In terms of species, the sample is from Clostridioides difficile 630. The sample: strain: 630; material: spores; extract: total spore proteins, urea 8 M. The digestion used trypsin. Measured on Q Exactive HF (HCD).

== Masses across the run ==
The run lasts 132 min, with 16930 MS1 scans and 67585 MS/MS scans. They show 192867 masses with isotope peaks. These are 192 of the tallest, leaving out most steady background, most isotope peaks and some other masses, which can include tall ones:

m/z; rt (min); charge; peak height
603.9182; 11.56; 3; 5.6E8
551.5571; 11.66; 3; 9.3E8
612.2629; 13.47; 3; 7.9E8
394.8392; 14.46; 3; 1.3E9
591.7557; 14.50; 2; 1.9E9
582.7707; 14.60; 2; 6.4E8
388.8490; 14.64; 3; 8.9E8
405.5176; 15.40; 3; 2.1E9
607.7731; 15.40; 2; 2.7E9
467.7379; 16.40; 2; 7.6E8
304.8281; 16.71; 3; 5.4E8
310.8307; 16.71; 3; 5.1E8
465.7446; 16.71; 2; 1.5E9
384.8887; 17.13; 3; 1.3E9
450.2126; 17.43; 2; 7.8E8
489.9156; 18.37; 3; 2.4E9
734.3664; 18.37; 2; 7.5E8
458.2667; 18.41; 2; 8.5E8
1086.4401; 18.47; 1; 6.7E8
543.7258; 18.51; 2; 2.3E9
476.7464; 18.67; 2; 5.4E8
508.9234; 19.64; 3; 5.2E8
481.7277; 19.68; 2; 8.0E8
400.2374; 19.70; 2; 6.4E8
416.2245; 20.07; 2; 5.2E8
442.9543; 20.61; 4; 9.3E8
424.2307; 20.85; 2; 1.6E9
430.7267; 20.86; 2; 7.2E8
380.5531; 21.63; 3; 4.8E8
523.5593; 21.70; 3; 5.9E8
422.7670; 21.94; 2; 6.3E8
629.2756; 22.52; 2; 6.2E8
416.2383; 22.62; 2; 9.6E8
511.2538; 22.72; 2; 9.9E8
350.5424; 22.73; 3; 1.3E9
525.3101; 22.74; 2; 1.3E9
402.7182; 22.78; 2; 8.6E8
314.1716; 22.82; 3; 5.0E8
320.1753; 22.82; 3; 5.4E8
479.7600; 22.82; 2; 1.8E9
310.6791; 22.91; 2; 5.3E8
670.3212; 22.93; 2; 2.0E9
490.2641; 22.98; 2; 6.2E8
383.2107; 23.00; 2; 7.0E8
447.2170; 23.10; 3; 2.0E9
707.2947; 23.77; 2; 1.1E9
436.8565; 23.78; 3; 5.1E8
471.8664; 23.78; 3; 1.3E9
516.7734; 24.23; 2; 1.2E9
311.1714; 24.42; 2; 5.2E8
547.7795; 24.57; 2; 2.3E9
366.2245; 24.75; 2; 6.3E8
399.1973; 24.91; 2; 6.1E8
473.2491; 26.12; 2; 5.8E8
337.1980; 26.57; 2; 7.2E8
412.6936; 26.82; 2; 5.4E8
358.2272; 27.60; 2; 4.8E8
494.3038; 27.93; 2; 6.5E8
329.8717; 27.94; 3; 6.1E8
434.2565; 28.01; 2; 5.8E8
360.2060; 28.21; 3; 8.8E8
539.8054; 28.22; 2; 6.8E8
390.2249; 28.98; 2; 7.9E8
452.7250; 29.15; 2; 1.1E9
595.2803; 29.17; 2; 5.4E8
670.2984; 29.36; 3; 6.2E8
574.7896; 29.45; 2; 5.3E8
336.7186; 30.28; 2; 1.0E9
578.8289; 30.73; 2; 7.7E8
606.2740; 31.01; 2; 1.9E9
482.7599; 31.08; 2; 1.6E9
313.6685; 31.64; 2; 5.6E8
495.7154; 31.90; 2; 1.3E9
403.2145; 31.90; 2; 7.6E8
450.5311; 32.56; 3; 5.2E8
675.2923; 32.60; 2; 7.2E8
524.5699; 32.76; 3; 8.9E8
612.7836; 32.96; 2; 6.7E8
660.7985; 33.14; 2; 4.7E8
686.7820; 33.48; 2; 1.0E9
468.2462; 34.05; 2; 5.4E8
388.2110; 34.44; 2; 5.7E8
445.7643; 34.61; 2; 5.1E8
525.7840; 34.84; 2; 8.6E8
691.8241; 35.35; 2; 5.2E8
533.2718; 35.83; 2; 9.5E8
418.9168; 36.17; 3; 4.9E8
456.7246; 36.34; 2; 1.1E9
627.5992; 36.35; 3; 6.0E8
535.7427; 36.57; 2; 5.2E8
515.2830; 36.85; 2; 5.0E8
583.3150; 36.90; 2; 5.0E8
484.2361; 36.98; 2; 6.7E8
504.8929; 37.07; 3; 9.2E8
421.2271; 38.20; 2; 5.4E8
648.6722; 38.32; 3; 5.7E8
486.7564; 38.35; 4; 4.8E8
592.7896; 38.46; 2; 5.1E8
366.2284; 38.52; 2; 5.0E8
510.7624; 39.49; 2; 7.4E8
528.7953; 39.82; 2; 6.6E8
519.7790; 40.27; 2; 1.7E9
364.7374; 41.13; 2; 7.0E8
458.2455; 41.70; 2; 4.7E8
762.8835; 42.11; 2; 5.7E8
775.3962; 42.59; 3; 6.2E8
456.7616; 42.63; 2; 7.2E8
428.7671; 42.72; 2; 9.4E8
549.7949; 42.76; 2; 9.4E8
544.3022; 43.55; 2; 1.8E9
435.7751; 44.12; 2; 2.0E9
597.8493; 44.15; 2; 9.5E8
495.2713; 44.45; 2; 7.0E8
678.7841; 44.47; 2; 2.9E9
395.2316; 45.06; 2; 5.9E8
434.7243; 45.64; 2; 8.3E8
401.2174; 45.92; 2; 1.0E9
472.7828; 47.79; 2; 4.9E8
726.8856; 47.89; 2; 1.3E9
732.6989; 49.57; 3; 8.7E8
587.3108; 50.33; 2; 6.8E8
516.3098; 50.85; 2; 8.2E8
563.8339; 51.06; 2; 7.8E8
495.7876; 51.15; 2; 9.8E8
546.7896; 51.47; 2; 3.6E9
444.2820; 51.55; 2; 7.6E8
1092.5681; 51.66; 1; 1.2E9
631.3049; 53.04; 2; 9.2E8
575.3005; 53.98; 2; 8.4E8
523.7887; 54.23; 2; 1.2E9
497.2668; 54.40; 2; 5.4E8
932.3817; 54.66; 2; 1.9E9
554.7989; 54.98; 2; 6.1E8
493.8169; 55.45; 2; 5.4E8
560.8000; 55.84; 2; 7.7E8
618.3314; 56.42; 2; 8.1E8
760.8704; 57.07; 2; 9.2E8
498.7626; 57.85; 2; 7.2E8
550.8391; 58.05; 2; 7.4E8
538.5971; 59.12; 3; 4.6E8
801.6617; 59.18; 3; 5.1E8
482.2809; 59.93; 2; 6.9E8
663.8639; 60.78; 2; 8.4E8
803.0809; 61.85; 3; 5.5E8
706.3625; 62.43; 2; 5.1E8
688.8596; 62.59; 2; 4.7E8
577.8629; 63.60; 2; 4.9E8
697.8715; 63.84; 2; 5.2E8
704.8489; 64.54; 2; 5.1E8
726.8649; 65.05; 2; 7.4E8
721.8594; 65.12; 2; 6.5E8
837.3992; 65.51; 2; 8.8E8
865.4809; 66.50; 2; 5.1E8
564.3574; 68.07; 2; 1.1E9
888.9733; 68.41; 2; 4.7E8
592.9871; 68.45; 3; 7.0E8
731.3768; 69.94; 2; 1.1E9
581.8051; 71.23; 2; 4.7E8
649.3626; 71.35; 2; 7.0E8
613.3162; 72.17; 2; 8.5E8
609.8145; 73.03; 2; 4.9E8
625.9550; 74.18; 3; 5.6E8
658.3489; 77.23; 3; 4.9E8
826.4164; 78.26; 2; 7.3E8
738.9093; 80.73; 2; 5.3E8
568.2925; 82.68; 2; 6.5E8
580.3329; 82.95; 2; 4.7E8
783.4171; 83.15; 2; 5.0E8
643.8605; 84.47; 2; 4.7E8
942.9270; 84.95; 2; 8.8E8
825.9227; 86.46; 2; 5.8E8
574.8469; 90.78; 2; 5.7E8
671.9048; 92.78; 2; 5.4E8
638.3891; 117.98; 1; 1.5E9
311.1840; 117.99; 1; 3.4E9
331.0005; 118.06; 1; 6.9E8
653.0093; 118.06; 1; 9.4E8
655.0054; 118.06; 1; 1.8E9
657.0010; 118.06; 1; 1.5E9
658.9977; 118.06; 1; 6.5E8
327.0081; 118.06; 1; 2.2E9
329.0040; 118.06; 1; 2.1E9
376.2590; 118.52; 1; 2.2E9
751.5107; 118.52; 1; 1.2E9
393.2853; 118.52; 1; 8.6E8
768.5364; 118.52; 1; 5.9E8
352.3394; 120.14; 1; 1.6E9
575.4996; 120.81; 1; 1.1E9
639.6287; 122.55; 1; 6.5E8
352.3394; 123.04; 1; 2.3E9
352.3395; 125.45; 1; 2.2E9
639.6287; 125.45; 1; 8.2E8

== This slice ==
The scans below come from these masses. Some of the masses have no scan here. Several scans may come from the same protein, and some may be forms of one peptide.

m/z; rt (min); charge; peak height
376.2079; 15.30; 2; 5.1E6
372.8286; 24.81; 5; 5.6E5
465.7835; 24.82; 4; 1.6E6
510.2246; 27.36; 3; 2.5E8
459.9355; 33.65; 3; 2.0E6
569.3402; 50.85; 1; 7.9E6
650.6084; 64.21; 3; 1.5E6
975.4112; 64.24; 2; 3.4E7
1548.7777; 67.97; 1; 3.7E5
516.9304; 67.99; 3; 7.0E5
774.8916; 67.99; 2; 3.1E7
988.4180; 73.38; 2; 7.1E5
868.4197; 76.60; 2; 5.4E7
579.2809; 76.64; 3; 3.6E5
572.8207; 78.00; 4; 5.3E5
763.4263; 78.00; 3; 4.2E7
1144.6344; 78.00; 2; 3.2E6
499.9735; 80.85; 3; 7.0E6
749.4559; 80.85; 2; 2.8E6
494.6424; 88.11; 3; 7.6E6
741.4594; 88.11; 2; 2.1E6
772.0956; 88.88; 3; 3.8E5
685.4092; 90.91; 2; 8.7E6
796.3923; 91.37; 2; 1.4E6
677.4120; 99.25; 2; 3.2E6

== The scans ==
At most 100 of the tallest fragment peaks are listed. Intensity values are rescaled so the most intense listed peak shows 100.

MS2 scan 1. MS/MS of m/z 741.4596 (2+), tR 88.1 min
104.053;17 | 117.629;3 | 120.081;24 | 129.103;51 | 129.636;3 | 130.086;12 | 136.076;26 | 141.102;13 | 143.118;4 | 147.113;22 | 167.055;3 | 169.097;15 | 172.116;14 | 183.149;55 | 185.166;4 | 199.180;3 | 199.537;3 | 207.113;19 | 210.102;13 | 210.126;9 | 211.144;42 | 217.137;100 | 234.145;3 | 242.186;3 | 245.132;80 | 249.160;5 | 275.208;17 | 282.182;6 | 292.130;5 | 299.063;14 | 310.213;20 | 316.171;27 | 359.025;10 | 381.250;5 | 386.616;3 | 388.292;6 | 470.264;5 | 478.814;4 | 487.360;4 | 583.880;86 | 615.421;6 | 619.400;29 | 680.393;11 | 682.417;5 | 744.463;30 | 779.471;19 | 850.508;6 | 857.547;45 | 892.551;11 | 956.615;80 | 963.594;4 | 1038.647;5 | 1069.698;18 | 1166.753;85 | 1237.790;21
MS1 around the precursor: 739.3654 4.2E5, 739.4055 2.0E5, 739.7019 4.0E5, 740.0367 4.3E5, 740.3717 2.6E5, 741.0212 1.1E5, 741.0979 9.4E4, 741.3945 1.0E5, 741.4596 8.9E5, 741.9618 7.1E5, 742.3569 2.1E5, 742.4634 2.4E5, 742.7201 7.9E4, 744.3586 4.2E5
Peptide call: MLAPIVLEQVLKK [near certain, 99%]
Assigned peaks: 147.113 = y1 +K | 275.208 = y2 +K | 388.292 = y3 +L | 487.360 = y4 +V | 615.421 = y5 +Q | 744.463 = y6 +E | 857.547 = y7 +L | 956.615 = y8 +V | 478.814 = y8(2+) | 1069.698 = y9 +I | 1166.753 = y10 +P | 583.880 = y10(2+) | 1237.790 = y11 +A | 619.400 = y11(2+) | 245.132 = b2 +ML | 316.171 = b3 +A | 129.103 = y1-H2O | 130.086 = y1-NH3 | 217.137 = a2 | 141.102 = AP-CO internal | 169.097 = AP internal | 183.149 = PI-CO internal | 211.144 = PI internal | 242.186 = LK internal | 282.182 = LAP internal | 310.213 = PIV internal | 381.250 = APIV internal | 470.264 = VLEQ internal | 104.053 = Imm-M

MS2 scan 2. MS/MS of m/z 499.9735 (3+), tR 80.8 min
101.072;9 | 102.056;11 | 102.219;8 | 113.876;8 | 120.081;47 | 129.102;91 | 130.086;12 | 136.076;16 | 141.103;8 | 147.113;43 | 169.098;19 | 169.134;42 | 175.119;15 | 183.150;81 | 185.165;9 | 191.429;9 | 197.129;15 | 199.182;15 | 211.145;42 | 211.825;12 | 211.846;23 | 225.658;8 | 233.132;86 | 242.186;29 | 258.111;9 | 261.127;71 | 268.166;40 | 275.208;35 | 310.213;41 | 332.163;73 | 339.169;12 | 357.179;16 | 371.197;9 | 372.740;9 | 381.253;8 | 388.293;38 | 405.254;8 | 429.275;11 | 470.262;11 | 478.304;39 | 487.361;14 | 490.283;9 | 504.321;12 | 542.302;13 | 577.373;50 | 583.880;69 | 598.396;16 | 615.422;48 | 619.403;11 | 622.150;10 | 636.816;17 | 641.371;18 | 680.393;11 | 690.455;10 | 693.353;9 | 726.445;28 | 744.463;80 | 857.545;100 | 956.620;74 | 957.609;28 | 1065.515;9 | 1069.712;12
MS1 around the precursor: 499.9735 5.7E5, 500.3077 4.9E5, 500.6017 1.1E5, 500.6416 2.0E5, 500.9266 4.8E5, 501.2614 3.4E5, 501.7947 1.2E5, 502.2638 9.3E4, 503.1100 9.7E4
Relative to scan 1, this peptide measures about 15.99 Da heavier. The peaks in common include scan 1's y3, y4, y5, y6, y7, y8, y10(2+) and y11(2+). Shifted by that mass: that scan's b2 to 261.127, b3 to 332.163.
Peptide call: M(+15.99)LAPIVLEQVLKK [near certain, 99%]
Assigned peaks: 147.113 = y1 +K | 275.208 = y2 +K | 388.293 = y3 +L | 487.361 = y4 +V | 615.422 = y5 +Q | 744.463 = y6 +E | 372.740 = y6(2+) | 857.545 = y7 +L | 429.275 = y7(2+) | 956.620 = y8 +V | 583.880 = y10(2+) +PI | 619.403 = y11(2+) +A | 261.127 = b2 +M(+15.99)L | 332.163 = b3 +A | 542.302 = b5 +PI | 641.371 = b6 +V | 129.102 = y1-H2O | 130.086 = y1-NH3 | 598.396 = y5-NH3 | 726.445 = y6-H2O | 197.129 = b2-CH4SO | 268.166 = b3-CH4SO | 478.304 = b5-CH4SO | 577.373 = b6-CH4SO | 690.455 = b7-CH4SO | 233.132 = a2 | 141.103 = AP-CO internal | 169.098 = AP internal | 183.150 = PI-CO internal | 211.145 = PI internal | 242.186 = LK internal | 258.111 = EQ internal | 310.213 = PIV internal | 339.169 = EQV-H2O internal | 357.179 = EQV internal | 371.197 = LEQ internal | 381.253 = APIV internal | 470.262 = VLEQ internal | 101.072 = Imm-Q | 102.056 = Imm-E

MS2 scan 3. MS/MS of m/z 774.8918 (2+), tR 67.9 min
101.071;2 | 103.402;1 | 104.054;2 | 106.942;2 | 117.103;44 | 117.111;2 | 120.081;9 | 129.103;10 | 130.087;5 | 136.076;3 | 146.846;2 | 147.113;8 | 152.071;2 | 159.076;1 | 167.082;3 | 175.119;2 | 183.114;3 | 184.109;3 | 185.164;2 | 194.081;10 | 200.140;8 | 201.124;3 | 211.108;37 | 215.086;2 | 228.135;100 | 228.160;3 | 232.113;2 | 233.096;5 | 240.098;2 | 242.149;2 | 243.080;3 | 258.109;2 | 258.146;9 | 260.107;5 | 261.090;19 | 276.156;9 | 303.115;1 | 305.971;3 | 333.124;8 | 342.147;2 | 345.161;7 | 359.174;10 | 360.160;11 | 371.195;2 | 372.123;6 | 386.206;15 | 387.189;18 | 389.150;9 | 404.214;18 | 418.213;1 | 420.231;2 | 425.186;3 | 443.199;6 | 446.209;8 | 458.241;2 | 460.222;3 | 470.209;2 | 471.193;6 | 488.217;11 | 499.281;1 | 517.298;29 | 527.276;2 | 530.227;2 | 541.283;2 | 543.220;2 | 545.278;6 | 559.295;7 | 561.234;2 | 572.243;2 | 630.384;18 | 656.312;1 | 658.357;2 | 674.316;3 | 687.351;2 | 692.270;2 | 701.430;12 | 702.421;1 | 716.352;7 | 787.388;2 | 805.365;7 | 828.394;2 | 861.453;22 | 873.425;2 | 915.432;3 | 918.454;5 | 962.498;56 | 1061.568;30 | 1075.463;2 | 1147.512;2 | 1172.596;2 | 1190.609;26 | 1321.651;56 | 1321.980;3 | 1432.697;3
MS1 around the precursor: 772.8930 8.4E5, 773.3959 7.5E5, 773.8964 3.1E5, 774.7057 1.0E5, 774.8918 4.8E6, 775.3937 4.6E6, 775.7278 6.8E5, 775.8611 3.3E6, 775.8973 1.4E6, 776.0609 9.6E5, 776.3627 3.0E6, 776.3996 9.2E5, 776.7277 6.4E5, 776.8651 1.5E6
Peptide call: VQMEVTC(+57.02)ALLQEK [near certain, 99%]
Assigned peaks: 147.113 = y1 +K | 276.156 = y2 +E | 404.214 = y3 +Q | 517.298 = y4 +L | 630.384 = y5 +L | 701.430 = y6 +A | 861.453 = y7 +C(+57.02) | 962.498 = y8 +T | 1061.568 = y9 +V | 1190.609 = y10 +E | 1321.651 = y11 +M | 228.135 = b2 +VQ | 359.174 = b3 +M | 488.217 = b4 +E | 129.103 = y1-H2O | 130.087 = y1-NH3 | 258.146 = y2-H2O | 386.206 = y3-H2O | 387.189 = y3-NH3 | 499.281 = y4-H2O | 1172.596 = y10-H2O | 1432.697 = y12-NH3 | 716.352 = y12-H2O(2+) | 211.108 = b2-NH3 | 342.147 = b3-NH3 | 470.209 = b4-H2O | 471.193 = b4-NH3 | 200.140 = a2 | 460.222 = a4 | 183.114 = VT-H2O internal | 201.124 = VT internal | 232.113 = QM-CO internal | 233.096 = ME-CO internal | 240.098 = QE-H2O internal | 242.149 = LQ internal | 243.080 = ME-H2O internal | 258.109 = QE internal | 260.107 = QM internal | 261.090 = ME internal | 333.124 = TC(+57.02)A internal | 345.161 = C(+57.02)AL internal | 360.160 = MEV internal | 371.195 = LQE internal | 389.150 = QME internal | 446.209 = TC(+57.02)AL internal | 458.241 = C(+57.02)ALL internal | 101.071 = Imm-Q | 104.054 = Imm-M

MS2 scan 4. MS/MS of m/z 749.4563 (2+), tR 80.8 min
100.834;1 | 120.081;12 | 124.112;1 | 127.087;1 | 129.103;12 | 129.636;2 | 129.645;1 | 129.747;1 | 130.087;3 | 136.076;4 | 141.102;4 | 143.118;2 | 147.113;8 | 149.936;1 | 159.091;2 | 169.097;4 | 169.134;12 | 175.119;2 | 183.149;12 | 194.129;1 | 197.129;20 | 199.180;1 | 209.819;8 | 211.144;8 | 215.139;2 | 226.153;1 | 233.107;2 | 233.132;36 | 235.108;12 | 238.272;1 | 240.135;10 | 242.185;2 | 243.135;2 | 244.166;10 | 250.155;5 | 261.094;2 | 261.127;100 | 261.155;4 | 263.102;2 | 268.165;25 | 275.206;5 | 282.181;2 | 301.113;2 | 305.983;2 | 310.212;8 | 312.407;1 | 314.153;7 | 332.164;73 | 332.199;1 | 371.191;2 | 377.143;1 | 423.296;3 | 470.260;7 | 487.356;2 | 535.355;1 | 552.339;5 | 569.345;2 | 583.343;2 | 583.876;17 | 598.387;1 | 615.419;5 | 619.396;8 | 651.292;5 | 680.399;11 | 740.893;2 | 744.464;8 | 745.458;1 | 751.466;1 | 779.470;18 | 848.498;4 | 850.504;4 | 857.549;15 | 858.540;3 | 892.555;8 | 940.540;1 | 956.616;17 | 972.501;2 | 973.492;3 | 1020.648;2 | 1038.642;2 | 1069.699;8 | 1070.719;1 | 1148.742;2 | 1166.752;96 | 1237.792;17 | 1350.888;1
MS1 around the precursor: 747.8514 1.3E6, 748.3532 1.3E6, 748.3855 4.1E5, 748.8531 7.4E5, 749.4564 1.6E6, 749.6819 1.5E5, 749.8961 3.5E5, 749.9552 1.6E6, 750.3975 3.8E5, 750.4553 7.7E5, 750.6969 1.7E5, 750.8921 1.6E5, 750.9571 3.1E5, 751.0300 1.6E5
Same neutral mass as scan 2, in a different charge state and at about the same time. Shared peaks include that scan's y2, y4, y5, y6, y7, y8, y10(2+) and y11(2+).
Peptide call: M(+15.99)LAPIVLEQVLKK [near certain, 99%]
Assigned peaks: 147.113 = y1 +K | 275.206 = y2 +K | 487.356 = y4 +VL | 615.419 = y5 +Q | 744.464 = y6 +E | 857.549 = y7 +L | 956.616 = y8 +V | 1069.699 = y9 +I | 535.355 = y9(2+) | 1166.752 = y10 +P | 583.876 = y10(2+) | 1237.792 = y11 +A | 619.396 = y11(2+) | 1350.888 = y12 +L | 261.127 = b2 +M(+15.99)L | 332.164 = b3 +A | 129.103 = y1-H2O | 130.087 = y1-NH3 | 598.387 = y5-NH3 | 1148.742 = y10-H2O | 197.129 = b2-CH4SO | 268.165 = b3-CH4SO | 314.153 = b3-H2O | 233.132 = a2 | 141.102 = AP-CO internal | 169.097 = AP internal | 183.149 = PI-CO internal | 211.144 = PI internal | 215.139 = LE-CO internal | 242.185 = LK internal | 243.135 = LE internal | 282.181 = LAP internal | 310.212 = PIV internal | 371.191 = LEQ internal | 423.296 = PIVL internal | 470.260 = VLEQ internal | 552.339 = PIVLE internal | 680.399 = PIVLEQ internal

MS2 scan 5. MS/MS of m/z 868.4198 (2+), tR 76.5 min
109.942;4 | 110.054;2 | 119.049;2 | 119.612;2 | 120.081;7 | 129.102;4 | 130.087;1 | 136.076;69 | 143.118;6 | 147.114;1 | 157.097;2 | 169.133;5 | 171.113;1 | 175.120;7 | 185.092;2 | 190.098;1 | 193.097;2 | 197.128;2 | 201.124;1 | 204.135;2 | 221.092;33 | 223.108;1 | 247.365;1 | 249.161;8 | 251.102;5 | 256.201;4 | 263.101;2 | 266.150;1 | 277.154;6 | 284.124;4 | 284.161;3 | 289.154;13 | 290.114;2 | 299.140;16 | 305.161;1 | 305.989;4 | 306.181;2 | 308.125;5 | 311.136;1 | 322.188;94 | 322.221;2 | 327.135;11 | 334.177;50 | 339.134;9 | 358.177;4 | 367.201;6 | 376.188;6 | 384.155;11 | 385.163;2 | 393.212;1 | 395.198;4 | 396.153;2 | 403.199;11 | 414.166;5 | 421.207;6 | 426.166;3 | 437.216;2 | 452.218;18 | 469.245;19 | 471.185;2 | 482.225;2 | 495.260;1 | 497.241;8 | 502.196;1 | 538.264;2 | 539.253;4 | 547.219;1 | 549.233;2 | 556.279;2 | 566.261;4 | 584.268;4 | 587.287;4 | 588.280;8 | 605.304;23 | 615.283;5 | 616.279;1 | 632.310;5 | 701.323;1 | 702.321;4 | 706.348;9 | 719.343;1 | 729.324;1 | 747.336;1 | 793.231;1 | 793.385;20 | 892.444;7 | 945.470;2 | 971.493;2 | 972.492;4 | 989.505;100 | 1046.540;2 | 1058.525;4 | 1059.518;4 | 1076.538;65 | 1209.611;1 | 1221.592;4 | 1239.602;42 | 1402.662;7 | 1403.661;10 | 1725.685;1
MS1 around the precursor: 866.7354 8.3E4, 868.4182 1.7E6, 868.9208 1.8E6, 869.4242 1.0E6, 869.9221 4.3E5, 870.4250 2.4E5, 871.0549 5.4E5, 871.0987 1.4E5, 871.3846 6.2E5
Peptide call: YGLYYSPVSTPADFR [near certain, 99%]
Assigned peaks: 175.120 = y1 +R | 322.188 = y2 +F | 437.216 = y3 +D | 605.304 = y5 +PA | 706.348 = y6 +T | 793.385 = y7 +S | 989.505 = y9 +PV | 495.260 = y9(2+) | 1076.538 = y10 +S | 1239.602 = y11 +Y | 1402.662 = y12 +Y | 221.092 = b2 +YG | 334.177 = b3 +L | 497.241 = b4 +Y | 747.336 = b6 +YS | 305.161 = y2-NH3 | 588.280 = y5-NH3 | 971.493 = y9-H2O | 1058.525 = y10-H2O | 1059.518 = y10-NH3 | 1221.592 = y11-H2O | 729.324 = b6-H2O | 193.097 = a2 | 306.181 = a3 | 469.245 = a4 | 719.343 = a6 | 143.118 = GL-CO internal | 157.097 = SP-CO internal | 169.133 = PV-CO internal | 171.113 = GL internal | 185.092 = SP internal | 197.128 = PV internal | 223.108 = YS-CO internal | 249.161 = LY-CO internal | 251.102 = YS internal | 263.101 = DF internal | 266.150 = SPV-H2O internal | 277.154 = LY internal | 284.124 = PAD internal | 284.161 = SPV internal | 299.140 = YY-CO internal | 327.135 = YY internal | 396.153 = YYS-H2O internal | 414.166 = YYS internal | 120.081 = Imm-F | 136.076 = Imm-Y | 1403.661 = y12+i

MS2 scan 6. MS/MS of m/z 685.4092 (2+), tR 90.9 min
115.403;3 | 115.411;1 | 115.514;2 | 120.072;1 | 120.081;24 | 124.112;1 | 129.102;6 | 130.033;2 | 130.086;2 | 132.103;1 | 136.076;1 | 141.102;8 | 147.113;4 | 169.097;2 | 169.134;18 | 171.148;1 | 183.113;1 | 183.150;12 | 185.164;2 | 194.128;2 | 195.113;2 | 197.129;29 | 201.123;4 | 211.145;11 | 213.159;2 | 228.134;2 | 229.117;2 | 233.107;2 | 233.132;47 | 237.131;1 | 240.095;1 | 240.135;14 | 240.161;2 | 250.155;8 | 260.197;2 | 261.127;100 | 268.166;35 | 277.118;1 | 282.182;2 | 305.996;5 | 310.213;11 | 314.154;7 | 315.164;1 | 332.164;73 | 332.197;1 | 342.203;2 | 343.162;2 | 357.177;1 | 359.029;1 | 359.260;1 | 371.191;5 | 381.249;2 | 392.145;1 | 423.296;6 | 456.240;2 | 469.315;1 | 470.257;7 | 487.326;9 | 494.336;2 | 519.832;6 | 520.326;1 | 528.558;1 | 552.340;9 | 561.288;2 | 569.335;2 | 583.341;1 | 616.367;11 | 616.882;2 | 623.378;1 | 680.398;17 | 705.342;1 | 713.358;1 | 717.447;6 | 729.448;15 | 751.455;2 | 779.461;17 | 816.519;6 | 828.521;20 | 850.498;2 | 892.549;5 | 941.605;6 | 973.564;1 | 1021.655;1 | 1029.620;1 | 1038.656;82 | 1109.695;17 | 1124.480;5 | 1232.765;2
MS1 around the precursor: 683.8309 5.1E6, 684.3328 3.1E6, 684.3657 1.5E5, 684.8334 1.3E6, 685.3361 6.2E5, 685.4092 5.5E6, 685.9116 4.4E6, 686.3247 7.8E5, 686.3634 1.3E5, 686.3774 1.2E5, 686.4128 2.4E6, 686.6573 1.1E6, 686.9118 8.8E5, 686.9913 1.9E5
Compared with scan 4, this peptide measures about 128.09 Da lighter. Recurring here: scan 4's b2, b3 and y1. Shifted by that mass: scan 4's y5 to 487.326 (y4 here), y6 to 616.367 (y5 here), y7 to 729.448 (y6 here), y8 to 828.521 (y7 here), y9 to 941.605 (y8 here).
Peptide call: M(+15.99)LAPIVLEQVLK [near certain, 99%]
Assigned peaks: 147.113 = y1 +K | 260.197 = y2 +L | 487.326 = y4 +QV | 616.367 = y5 +E | 729.448 = y6 +L | 828.521 = y7 +V | 941.605 = y8 +I | 1038.656 = y9 +P | 519.832 = y9(2+) | 1109.695 = y10 +A | 261.127 = b2 +M(+15.99)L | 332.164 = b3 +A | 129.102 = y1-H2O | 130.086 = y1-NH3 | 469.315 = y4-H2O | 197.129 = b2-CH4SO | 268.166 = b3-CH4SO | 314.154 = b3-H2O | 233.132 = a2 | 141.102 = AP-CO internal | 169.097 = AP internal | 183.150 = PI-CO internal | 185.164 = IV-CO internal | 211.145 = PI internal | 213.159 = IV internal | 228.134 = QV internal | 282.182 = LAP internal | 310.213 = PIV internal | 342.203 = VLE internal | 357.177 = EQV internal | 371.191 = LEQ internal | 381.249 = APIV internal | 423.296 = PIVL internal | 552.340 = PIVLE internal | 680.398 = PIVLEQ internal

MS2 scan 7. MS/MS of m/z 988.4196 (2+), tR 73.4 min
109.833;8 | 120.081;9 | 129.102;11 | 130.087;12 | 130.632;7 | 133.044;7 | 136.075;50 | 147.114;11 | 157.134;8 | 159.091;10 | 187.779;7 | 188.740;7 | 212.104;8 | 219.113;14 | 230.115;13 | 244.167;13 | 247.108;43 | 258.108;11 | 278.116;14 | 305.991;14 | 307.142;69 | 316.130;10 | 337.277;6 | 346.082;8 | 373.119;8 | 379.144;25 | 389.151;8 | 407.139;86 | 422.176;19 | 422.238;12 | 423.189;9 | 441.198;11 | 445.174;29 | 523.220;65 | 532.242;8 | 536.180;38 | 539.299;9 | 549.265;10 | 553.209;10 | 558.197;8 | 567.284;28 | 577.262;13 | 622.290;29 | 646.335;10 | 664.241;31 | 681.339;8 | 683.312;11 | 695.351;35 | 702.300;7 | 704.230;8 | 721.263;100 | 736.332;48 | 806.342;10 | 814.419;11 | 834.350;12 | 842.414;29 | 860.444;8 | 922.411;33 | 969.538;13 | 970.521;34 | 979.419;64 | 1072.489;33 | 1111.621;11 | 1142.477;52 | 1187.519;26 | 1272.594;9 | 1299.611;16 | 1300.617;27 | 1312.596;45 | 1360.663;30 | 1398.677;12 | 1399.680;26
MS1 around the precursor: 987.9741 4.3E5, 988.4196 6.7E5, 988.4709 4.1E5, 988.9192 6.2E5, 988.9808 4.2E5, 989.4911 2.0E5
Peptide call: (+26.02)-YGC(+57.02)EQGLYGWNVTDC(+57.02)K [very likely, 90%]
Assigned peaks: 147.114 = y1 +K | 307.142 = y2 +C(+57.02) | 422.176 = y3 +D | 523.220 = y4 +T | 622.290 = y5 +V | 736.332 = y6 +N | 922.411 = y7 +W | 979.419 = y8 +G | 1142.477 = y9 +Y | 1312.596 = y11 +GL | 247.108 = b2 +(+26.02)-YG | 407.139 = b3 +C(+57.02) | 536.180 = b4 +E | 664.241 = b5 +Q | 721.263 = b6 +G | 834.350 = b7 +L | 129.102 = y1-H2O | 130.087 = y1-NH3 | 704.230 = b6-NH3 | 219.113 = a2 | 379.144 = a3 | 230.115 = EQ-CO internal | 258.108 = EQ internal | 133.044 = Imm-C(cam) | 136.075 = Imm-Y | 159.091 = Imm-W

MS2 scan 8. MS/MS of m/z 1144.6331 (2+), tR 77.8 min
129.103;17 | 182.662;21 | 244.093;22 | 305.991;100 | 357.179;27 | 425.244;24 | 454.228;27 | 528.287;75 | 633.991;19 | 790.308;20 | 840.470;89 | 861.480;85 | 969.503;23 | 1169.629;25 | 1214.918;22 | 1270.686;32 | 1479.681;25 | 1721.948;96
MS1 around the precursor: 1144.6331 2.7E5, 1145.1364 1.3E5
Peptide call: IENPLPLLQTTVEPSKPQQR [very likely, 90%]
Assigned peaks: 528.287 = y4 | 840.470 = y7 +PSK | 969.503 = y8 +E | 1169.629 = y10 +TV | 1270.686 = y11 +T | 1721.948 = y15 | 861.480 = y15(2+) | 357.179 = b3 +IEN | 454.228 = b4 +P | 244.093 = EN internal

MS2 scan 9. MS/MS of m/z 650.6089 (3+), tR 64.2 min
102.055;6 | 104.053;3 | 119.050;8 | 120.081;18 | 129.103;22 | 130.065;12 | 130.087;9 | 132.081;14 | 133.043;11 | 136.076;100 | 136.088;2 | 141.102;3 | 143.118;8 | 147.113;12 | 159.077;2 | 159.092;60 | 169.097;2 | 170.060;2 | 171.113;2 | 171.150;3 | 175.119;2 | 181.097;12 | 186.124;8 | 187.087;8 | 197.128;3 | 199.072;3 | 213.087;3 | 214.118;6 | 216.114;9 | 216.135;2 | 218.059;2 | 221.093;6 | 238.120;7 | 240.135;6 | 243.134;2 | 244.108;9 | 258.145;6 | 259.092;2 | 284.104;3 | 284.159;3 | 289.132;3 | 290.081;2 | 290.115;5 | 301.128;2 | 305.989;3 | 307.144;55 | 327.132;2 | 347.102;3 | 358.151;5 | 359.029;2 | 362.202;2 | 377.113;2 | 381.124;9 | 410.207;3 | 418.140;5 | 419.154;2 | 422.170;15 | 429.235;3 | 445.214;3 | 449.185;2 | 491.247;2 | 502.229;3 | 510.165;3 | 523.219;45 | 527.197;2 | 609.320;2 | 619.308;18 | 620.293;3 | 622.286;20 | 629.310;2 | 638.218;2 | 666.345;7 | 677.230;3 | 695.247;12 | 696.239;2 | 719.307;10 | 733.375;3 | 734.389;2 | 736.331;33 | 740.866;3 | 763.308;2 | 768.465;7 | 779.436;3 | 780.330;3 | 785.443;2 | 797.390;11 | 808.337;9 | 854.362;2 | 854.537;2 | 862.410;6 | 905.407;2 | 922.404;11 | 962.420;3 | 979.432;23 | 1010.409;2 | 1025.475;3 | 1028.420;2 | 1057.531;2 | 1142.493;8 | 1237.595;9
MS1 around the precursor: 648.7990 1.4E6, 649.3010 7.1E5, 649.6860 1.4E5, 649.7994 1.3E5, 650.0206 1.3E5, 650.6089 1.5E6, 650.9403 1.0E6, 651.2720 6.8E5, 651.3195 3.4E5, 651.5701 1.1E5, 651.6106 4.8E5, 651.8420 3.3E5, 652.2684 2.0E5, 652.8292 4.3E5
Compared with scan 7, the neutral mass is about 26.02 Da lighter. Shared peaks include that scan's y2, y3, y4, y5, y6, y7, y8 and y9. Moved by the same mass: scan 7's b2 to 221.093, b3 to 381.124, b4 to 510.165, b5 to 638.218, b6 to 695.247.
Peptide call: YGC(+57.02)EQGLYGWNVTDC(+57.02)K [near certain, 99%]
Assigned peaks: 147.113 = y1 +K | 307.144 = y2 +C(+57.02) | 422.170 = y3 +D | 523.219 = y4 +T | 622.286 = y5 +V | 736.331 = y6 +N | 922.404 = y7 +W | 979.432 = y8 +G | 1142.493 = y9 +Y | 221.093 = b2 +YG | 381.124 = b3 +C(+57.02) | 510.165 = b4 +E | 638.218 = b5 +Q | 695.247 = b6 +G | 808.337 = b7 +L | 1028.420 = b9 +YG | 129.103 = y1-H2O | 130.087 = y1-NH3 | 289.132 = y2-H2O | 290.115 = y2-NH3 | 719.307 = y6-NH3 | 677.230 = b6-H2O | 1010.409 = b9-H2O | 780.330 = a7 | 143.118 = GL-CO internal | 171.113 = GL internal | 186.124 = NV-CO internal | 214.118 = NV internal | 216.114 = GW-CO internal | 218.059 = GC(+57.02) internal | 244.108 = GW internal | 290.081 = C(+57.02)E internal | 301.128 = WN internal | 347.102 = GC(+57.02)E internal | 358.151 = GWN internal | 377.113 = TDC(+57.02) internal | 418.140 = C(+57.02)EQ internal | 102.055 = Imm-E | 133.043 = Imm-C(cam) | 136.076 = Imm-Y | 159.092 = Imm-W

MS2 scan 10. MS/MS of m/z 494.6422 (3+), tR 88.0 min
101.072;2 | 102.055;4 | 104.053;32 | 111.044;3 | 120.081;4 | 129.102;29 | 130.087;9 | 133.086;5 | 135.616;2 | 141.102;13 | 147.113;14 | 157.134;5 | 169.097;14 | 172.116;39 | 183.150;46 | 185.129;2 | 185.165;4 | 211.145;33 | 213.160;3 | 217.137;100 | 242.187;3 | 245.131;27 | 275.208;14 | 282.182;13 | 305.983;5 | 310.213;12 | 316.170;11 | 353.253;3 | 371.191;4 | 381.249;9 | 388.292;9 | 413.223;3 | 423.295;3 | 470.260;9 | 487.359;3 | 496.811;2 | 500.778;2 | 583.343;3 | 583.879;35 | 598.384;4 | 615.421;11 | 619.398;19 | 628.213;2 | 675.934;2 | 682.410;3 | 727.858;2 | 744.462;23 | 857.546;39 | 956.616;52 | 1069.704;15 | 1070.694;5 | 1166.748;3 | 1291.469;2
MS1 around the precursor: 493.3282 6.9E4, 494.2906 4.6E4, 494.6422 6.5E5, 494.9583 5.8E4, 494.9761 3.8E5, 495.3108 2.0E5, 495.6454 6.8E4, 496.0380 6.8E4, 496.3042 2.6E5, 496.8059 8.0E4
The same neutral mass as scan 1, in a different charge state and at about the same time. Recurring here: scan 1's y5, y6, y7, y8, y9, y10, y10(2+) and y11(2+).
Peptide call: MLAPIVLEQVLKK [near certain, 99%]
Assigned peaks: 147.113 = y1 +K | 275.208 = y2 +K | 388.292 = y3 +L | 487.359 = y4 +V | 615.421 = y5 +Q | 744.462 = y6 +E | 857.546 = y7 +L | 956.616 = y8 +V | 1069.704 = y9 +I | 1166.748 = y10 +P | 583.879 = y10(2+) | 619.398 = y11(2+) +A | 675.934 = y12(2+) +L | 245.131 = b2 +ML | 316.170 = b3 +A | 413.223 = b4 +P | 129.102 = y1-H2O | 130.087 = y1-NH3 | 217.137 = a2 | 141.102 = AP-CO internal | 157.134 = LA-CO internal | 169.097 = AP internal | 183.150 = PI-CO internal | 185.129 = LA internal | 185.165 = IV-CO internal | 211.145 = PI internal | 213.160 = IV internal | 242.187 = LK internal | 282.182 = LAP internal | 310.213 = PIV internal | 371.191 = LEQ internal | 381.249 = APIV internal | 423.295 = PIVL internal | 470.260 = VLEQ internal | 101.072 = Imm-Q | 102.055 = Imm-E | 104.053 = Imm-M

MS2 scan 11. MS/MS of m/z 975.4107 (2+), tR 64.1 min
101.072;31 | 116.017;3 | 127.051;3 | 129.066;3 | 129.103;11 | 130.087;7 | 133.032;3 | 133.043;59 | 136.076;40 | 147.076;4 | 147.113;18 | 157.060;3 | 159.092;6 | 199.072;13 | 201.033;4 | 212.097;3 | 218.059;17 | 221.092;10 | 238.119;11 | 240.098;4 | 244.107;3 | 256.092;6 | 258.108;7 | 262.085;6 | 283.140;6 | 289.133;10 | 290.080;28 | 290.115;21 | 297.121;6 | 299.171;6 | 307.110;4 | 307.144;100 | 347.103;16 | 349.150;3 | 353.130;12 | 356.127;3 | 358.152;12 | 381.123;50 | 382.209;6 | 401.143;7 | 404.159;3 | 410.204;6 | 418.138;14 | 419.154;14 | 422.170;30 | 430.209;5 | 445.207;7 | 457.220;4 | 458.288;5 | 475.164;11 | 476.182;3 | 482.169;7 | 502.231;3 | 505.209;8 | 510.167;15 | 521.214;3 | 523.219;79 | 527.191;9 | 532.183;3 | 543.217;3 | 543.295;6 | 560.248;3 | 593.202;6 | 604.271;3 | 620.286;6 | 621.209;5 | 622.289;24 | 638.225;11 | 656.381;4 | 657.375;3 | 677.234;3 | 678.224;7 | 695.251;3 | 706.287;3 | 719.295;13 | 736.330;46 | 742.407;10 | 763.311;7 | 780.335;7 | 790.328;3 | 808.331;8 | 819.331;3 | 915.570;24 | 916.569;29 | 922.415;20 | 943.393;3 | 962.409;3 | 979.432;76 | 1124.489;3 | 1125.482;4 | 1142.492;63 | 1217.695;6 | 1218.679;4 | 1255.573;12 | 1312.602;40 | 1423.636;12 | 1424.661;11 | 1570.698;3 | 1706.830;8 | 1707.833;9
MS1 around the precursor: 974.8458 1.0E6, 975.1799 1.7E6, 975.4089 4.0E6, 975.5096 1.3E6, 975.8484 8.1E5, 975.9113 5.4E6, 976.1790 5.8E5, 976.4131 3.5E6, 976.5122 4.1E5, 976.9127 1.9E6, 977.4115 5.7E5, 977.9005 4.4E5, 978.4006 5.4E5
Same neutral mass as scan 9, at another charge and at about the same time. The peaks in common include that scan's y2, y3, y4, y5, y6, y7, y8 and y9.
Peptide call: YGC(+57.02)EQGLYGWNVTDC(+57.02)K [near certain, 99%]
Assigned peaks: 147.113 = y1 +K | 307.144 = y2 +C(+57.02) | 422.170 = y3 +D | 523.219 = y4 +T | 622.289 = y5 +V | 736.330 = y6 +N | 922.415 = y7 +W | 979.432 = y8 +G | 1142.492 = y9 +Y | 1255.573 = y10 +L | 1312.602 = y11 +G | 221.092 = b2 +YG | 381.123 = b3 +C(+57.02) | 510.167 = b4 +E | 638.225 = b5 +Q | 695.251 = b6 +G | 808.331 = b7 +L | 129.103 = y1-H2O | 130.087 = y1-NH3 | 289.133 = y2-H2O | 290.115 = y2-NH3 | 404.159 = y3-H2O | 505.209 = y4-H2O | 604.271 = y5-H2O | 962.409 = y8-NH3 | 1124.489 = y9-H2O | 1423.636 = y12-NH3 | 677.234 = b6-H2O | 678.224 = b6-NH3 | 790.328 = b7-H2O | 353.130 = a3 | 482.169 = a4 | 780.335 = a7 | 218.059 = GC(+57.02) internal | 240.098 = EQ-H2O internal | 244.107 = GW internal | 258.108 = EQ internal | 262.085 = C(+57.02)E-CO internal | 290.080 = C(+57.02)E internal | 299.171 = QGL internal | 347.103 = GC(+57.02)E internal | 358.152 = GWN internal | 418.138 = C(+57.02)EQ internal | 457.220 = GWNV internal | 475.164 = GC(+57.02)EQ internal | 476.182 = VTDC(+57.02) internal | 521.214 = YGWN internal | 101.072 = Imm-Q | 133.043 = Imm-C(cam) | 136.076 = Imm-Y | 159.092 = Imm-W

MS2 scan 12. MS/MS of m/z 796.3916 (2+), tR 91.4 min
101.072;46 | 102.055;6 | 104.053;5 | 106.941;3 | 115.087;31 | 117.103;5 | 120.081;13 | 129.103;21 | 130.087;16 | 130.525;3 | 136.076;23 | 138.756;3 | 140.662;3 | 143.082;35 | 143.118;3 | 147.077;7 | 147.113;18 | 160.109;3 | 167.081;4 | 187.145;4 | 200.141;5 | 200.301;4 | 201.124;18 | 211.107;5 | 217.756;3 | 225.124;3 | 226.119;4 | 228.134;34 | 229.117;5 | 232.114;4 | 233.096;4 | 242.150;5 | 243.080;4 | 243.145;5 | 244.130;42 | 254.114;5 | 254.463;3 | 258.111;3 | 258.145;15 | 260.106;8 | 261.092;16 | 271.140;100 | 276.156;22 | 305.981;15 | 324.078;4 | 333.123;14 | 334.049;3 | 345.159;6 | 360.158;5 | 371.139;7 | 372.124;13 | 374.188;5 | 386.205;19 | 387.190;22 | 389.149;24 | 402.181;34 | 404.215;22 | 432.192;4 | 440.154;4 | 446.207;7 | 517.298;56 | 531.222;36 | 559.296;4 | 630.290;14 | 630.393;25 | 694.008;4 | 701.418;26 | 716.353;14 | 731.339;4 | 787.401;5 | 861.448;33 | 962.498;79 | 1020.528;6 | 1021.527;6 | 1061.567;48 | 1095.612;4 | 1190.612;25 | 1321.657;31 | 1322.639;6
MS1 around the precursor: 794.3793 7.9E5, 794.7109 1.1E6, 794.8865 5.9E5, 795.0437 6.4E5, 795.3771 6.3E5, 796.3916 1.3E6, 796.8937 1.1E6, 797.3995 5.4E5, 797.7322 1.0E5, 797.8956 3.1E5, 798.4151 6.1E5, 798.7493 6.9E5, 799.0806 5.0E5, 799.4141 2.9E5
Compared with scan 3, this peptide measures about 43.00 Da heavier. Recurring here: scan 3's y3, y4, y6, y7, y8, y9, y10 and y11. Moved by the same mass: that scan's b2 to 271.140, b3 to 402.181, b4 to 531.222.
Peptide call: (+43.01)-VQMEVTC(+57.02)ALLQEK [very likely, 90%]
Assigned peaks: 147.113 = y1 +K | 276.156 = y2 +E | 404.215 = y3 +Q | 517.298 = y4 +L | 701.418 = y6 +AL | 861.448 = y7 +C(+57.02) | 962.498 = y8 +T | 1061.567 = y9 +V | 1190.612 = y10 +E | 1321.657 = y11 +M | 143.082 = b1 +(+43.01)-V | 271.140 = b2 +Q | 402.181 = b3 +M | 531.222 = b4 +E | 630.290 = b5 +V | 731.339 = b6 +T | 129.103 = y1-H2O | 130.087 = y1-NH3 | 258.145 = y2-H2O | 386.205 = y3-H2O | 387.190 = y3-NH3 | 716.353 = y12-H2O(2+) | 254.114 = b2-NH3 | 115.087 = a1 | 243.145 = a2 | 374.188 = a3 | 201.124 = VT internal | 211.107 = EV-H2O internal | 229.117 = EV internal | 233.096 = ME-CO internal | 242.150 = LQ internal | 243.080 = ME-H2O internal | 258.111 = QE internal | 260.106 = QM internal | 261.092 = ME internal | 333.123 = TC(+57.02)A internal | 345.159 = C(+57.02)AL internal | 360.158 = MEV internal | 371.139 = QME-H2O internal | 389.149 = QME internal | 432.192 = VTC(+57.02)A internal | 446.207 = TC(+57.02)AL internal | 101.072 = Imm-Q | 102.055 = Imm-E | 104.053 = Imm-M

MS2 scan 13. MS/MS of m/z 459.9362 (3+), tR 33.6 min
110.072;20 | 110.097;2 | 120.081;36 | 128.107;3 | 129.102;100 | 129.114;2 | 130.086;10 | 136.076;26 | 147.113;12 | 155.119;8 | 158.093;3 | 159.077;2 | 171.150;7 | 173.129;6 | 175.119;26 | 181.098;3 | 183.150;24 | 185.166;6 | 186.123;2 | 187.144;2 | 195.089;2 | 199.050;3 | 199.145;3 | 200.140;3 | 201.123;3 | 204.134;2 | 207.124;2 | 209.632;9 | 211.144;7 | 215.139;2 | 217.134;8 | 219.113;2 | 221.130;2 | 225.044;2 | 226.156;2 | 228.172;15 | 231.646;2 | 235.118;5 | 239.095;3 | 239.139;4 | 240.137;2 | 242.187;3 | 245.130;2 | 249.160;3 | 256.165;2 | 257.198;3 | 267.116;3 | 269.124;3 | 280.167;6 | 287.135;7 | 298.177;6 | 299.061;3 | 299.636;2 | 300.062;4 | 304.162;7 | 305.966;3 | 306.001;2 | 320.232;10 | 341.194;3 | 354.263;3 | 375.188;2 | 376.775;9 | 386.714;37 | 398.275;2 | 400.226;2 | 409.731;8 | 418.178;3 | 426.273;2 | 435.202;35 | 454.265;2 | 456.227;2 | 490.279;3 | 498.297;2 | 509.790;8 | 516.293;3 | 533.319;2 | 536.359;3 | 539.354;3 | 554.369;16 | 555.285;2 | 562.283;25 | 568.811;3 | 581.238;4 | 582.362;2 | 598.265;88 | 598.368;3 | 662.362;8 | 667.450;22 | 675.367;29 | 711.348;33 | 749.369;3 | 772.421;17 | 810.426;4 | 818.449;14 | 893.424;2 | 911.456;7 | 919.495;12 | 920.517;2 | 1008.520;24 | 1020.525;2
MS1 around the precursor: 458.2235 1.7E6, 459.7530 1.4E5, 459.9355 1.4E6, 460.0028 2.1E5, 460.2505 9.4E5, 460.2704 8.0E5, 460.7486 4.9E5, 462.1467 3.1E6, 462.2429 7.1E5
Peptide call: IKKPTVIYMER [near certain, 99%]
Assigned peaks: 175.119 = y1 +R | 304.162 = y2 +E | 435.202 = y3 +M | 598.265 = y4 +Y | 299.636 = y4(2+) | 711.348 = y5 +I | 810.426 = y6 +V | 1008.520 = y8 +PT | 568.811 = y9(2+) +K | 242.187 = b2 +IK | 667.450 = b6 | 158.093 = y1-NH3 | 287.135 = y2-NH3 | 418.178 = y3-NH3 | 581.238 = y4-NH3 | 454.265 = parent-NH3(3+) | 280.167 = PTV-H2O internal | 298.177 = PTV internal | 426.273 = KPTV internal | 129.114 = Imm-R | 136.076 = Imm-Y

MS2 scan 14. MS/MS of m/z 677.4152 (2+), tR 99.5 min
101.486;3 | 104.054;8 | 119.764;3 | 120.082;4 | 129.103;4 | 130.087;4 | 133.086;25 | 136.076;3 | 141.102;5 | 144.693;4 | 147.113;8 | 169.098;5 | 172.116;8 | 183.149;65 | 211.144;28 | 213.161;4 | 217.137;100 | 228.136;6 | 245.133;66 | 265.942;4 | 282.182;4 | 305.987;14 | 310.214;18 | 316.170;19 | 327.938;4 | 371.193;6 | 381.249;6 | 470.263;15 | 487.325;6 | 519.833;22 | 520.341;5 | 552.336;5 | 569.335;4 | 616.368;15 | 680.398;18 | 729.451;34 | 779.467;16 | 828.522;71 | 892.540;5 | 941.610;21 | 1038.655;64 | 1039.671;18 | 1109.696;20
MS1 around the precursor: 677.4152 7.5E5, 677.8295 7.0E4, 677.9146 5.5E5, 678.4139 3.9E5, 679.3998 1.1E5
Compared with scan 6, the neutral mass is about 15.99 Da lighter. The peaks in common include that scan's y4, y5, y6, y7, y8, y9, y9(2+) and y10. Moved by the same mass: scan 6's b2 to 245.133, b3 to 316.170.
Peptide call: MLAPIVLEQVLK [near certain, 99%]
Assigned peaks: 147.113 = y1 +K | 487.325 = y4 +QVL | 616.368 = y5 +E | 729.451 = y6 +L | 828.522 = y7 +V | 941.610 = y8 +I | 1038.655 = y9 +P | 519.833 = y9(2+) | 1109.696 = y10 +A | 245.133 = b2 +ML | 316.170 = b3 +A | 129.103 = y1-H2O | 130.087 = y1-NH3 | 217.137 = a2 | 141.102 = AP-CO internal | 169.098 = AP internal | 183.149 = PI-CO internal | 211.144 = PI internal | 213.161 = IV internal | 228.136 = QV internal | 282.182 = LAP internal | 310.214 = PIV internal | 371.193 = LEQ internal | 381.249 = APIV internal | 470.263 = VLEQ internal | 680.398 = PIVLEQ internal | 104.054 = Imm-M

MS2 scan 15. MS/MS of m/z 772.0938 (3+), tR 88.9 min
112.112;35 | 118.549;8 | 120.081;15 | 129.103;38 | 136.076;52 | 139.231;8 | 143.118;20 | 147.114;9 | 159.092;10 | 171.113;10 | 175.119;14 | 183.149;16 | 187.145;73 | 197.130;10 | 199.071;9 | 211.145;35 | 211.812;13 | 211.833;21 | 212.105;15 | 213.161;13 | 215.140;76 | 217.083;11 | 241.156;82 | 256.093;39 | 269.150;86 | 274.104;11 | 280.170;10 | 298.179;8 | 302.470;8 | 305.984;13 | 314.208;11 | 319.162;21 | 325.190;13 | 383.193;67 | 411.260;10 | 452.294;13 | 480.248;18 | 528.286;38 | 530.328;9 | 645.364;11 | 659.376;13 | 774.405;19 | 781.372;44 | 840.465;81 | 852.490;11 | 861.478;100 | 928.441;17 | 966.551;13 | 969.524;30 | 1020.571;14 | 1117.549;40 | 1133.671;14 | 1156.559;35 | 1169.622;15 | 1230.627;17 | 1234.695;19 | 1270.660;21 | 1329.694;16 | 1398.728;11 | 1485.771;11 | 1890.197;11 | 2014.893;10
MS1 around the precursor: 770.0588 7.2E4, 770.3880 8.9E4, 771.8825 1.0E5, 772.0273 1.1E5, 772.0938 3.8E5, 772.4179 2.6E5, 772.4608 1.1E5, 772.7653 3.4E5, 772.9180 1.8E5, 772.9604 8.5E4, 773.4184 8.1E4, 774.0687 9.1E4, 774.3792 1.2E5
Relative to scan 8, the neutral mass is about 26.01 Da heavier. Recurring here: scan 8's y4, y7, y8, y10, y11 and y15(2+). Shifted by that mass: scan 8's b3 to 383.193, b4 to 480.248.
Peptide call: (+26.02)-IENPLPLLQTTVEPSKPQQR [very likely, 90%]
Assigned peaks: 175.119 = y1 +R | 528.286 = y4 +PQQ | 840.465 = y7 +PSK | 969.524 = y8 +E | 1169.622 = y10 +TV | 1270.660 = y11 +T | 1398.728 = y12 +Q | 861.478 = y15(2+) +PLL | 966.551 = y17(2+) +PL | 269.150 = b2 +(+26.02)-IE | 383.193 = b3 +N | 480.248 = b4 +P | 852.490 = y15-H2O(2+) | 112.112 = a1 | 241.156 = a2 | 183.149 = PL-CO internal | 211.145 = PL internal | 212.105 = NP internal

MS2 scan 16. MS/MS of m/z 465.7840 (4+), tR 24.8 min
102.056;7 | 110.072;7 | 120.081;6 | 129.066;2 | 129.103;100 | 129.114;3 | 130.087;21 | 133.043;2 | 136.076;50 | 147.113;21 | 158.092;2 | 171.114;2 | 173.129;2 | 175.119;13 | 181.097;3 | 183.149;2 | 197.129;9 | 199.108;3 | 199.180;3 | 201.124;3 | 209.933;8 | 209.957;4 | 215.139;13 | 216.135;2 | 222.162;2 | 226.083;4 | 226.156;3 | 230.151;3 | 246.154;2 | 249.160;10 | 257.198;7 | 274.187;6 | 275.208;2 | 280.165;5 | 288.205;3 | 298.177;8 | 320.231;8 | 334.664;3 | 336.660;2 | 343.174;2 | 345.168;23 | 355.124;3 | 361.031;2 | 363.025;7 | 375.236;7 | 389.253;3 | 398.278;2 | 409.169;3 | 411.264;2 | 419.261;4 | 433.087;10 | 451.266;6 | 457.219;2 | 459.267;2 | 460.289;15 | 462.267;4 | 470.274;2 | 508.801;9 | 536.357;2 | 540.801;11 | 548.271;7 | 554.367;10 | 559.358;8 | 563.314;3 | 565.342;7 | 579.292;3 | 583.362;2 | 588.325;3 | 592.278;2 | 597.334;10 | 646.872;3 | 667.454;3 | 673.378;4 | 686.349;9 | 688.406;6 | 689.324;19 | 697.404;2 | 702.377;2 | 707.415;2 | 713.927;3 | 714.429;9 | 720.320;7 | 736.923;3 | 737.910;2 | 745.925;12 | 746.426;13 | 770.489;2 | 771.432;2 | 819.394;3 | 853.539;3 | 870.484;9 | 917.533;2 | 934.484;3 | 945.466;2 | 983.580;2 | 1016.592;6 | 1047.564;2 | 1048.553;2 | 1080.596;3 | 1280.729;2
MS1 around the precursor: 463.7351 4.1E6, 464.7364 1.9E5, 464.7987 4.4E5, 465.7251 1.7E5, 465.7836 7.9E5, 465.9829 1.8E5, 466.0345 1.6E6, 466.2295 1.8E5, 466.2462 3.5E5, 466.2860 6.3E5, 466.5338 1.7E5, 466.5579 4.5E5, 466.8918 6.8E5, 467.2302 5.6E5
Against scan 13, the neutral mass is about 482.32 Da heavier. Shared peaks include scan 13's b6. Shifted by that mass, divided by the ion's charge: that scan's y3 to 917.533 (y7 here), y4 to 1080.596 (y8 here), y4(2+) to 540.801 (y8(2+) here).
Peptide call: IKKPTVIYM(+15.99)ERPLKK [near certain, 99%]
Assigned peaks: 147.113 = y1 +K | 275.208 = y2 +K | 770.489 = y6 | 917.533 = y7 +M(+15.99) | 459.267 = y7(2+) | 1080.596 = y8 +Y | 540.801 = y8(2+) | 597.334 = y9(2+) +I | 646.872 = y10(2+) +V | 697.404 = y11(2+) +T | 745.925 = y12(2+) +P | 667.454 = b6 | 736.923 = b12(2+) | 129.103 = y1-H2O | 130.087 = y1-NH3 | 257.198 = y2-H2O | 1016.592 = y8-CH4SO | 508.801 = y8-CH4SO(2+) | 565.342 = y9-CH4SO(2+) | 588.325 = y9-H2O(2+) | 713.927 = y12-CH4SO(2+) | 280.165 = PTV-H2O internal | 298.177 = PTV internal | 411.264 = PTVI internal | 102.056 = Imm-E | 129.114 = Imm-R | 136.076 = Imm-Y | 746.426 = y12(2+)+i

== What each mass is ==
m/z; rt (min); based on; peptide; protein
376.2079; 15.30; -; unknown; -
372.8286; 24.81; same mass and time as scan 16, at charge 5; IKKPTVIYM(+15.99)ERPLKK; tetM
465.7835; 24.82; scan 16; IKKPTVIYM(+15.99)ERPLKK; tetM
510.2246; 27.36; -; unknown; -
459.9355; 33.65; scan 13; IKKPTVIYMER; tetM
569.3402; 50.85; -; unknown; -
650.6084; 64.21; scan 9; YGC(+57.02)EQGLYGWNVTDC(+57.02)K; tetM
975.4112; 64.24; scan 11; YGC(+57.02)EQGLYGWNVTDC(+57.02)K; tetM
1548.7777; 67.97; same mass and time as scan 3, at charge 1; VQMEVTC(+57.02)ALLQEK; tetM
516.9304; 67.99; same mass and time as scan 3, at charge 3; VQMEVTC(+57.02)ALLQEK; tetM
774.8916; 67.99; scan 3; VQMEVTC(+57.02)ALLQEK; tetM
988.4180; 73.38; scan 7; (+26.02)-YGC(+57.02)EQGLYGWNVTDC(+57.02)K; tetM
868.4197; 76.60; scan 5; YGLYYSPVSTPADFR; tetM
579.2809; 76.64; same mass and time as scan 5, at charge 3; YGLYYSPVSTPADFR; tetM
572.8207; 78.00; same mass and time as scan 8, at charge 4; IENPLPLLQTTVEPSKPQQR; tetM
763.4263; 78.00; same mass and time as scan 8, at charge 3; IENPLPLLQTTVEPSKPQQR; tetM
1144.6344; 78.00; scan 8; IENPLPLLQTTVEPSKPQQR; tetM
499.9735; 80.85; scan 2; M(+15.99)LAPIVLEQVLKK; tetM
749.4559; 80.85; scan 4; M(+15.99)LAPIVLEQVLKK; tetM
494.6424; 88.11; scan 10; MLAPIVLEQVLKK; tetM
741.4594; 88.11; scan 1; MLAPIVLEQVLKK; tetM
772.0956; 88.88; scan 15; (+26.02)-IENPLPLLQTTVEPSKPQQR; tetM
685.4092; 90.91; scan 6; M(+15.99)LAPIVLEQVLK; tetM
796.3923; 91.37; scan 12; (+43.01)-VQMEVTC(+57.02)ALLQEK; tetM
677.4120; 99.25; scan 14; MLAPIVLEQVLK; tetM

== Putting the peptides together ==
- Scans 1, 2, 3, 4, 5, 6, 7, 8, 9, 10, 11, 12, 13, 14, 15 and 16: 8 peptides of Tetracycline resistance protein Tn5397 (tetM, Q188V1). These scans cover residues 339-358, 394-406, 413-427, 483-498 and 503-530 of its 639 residues.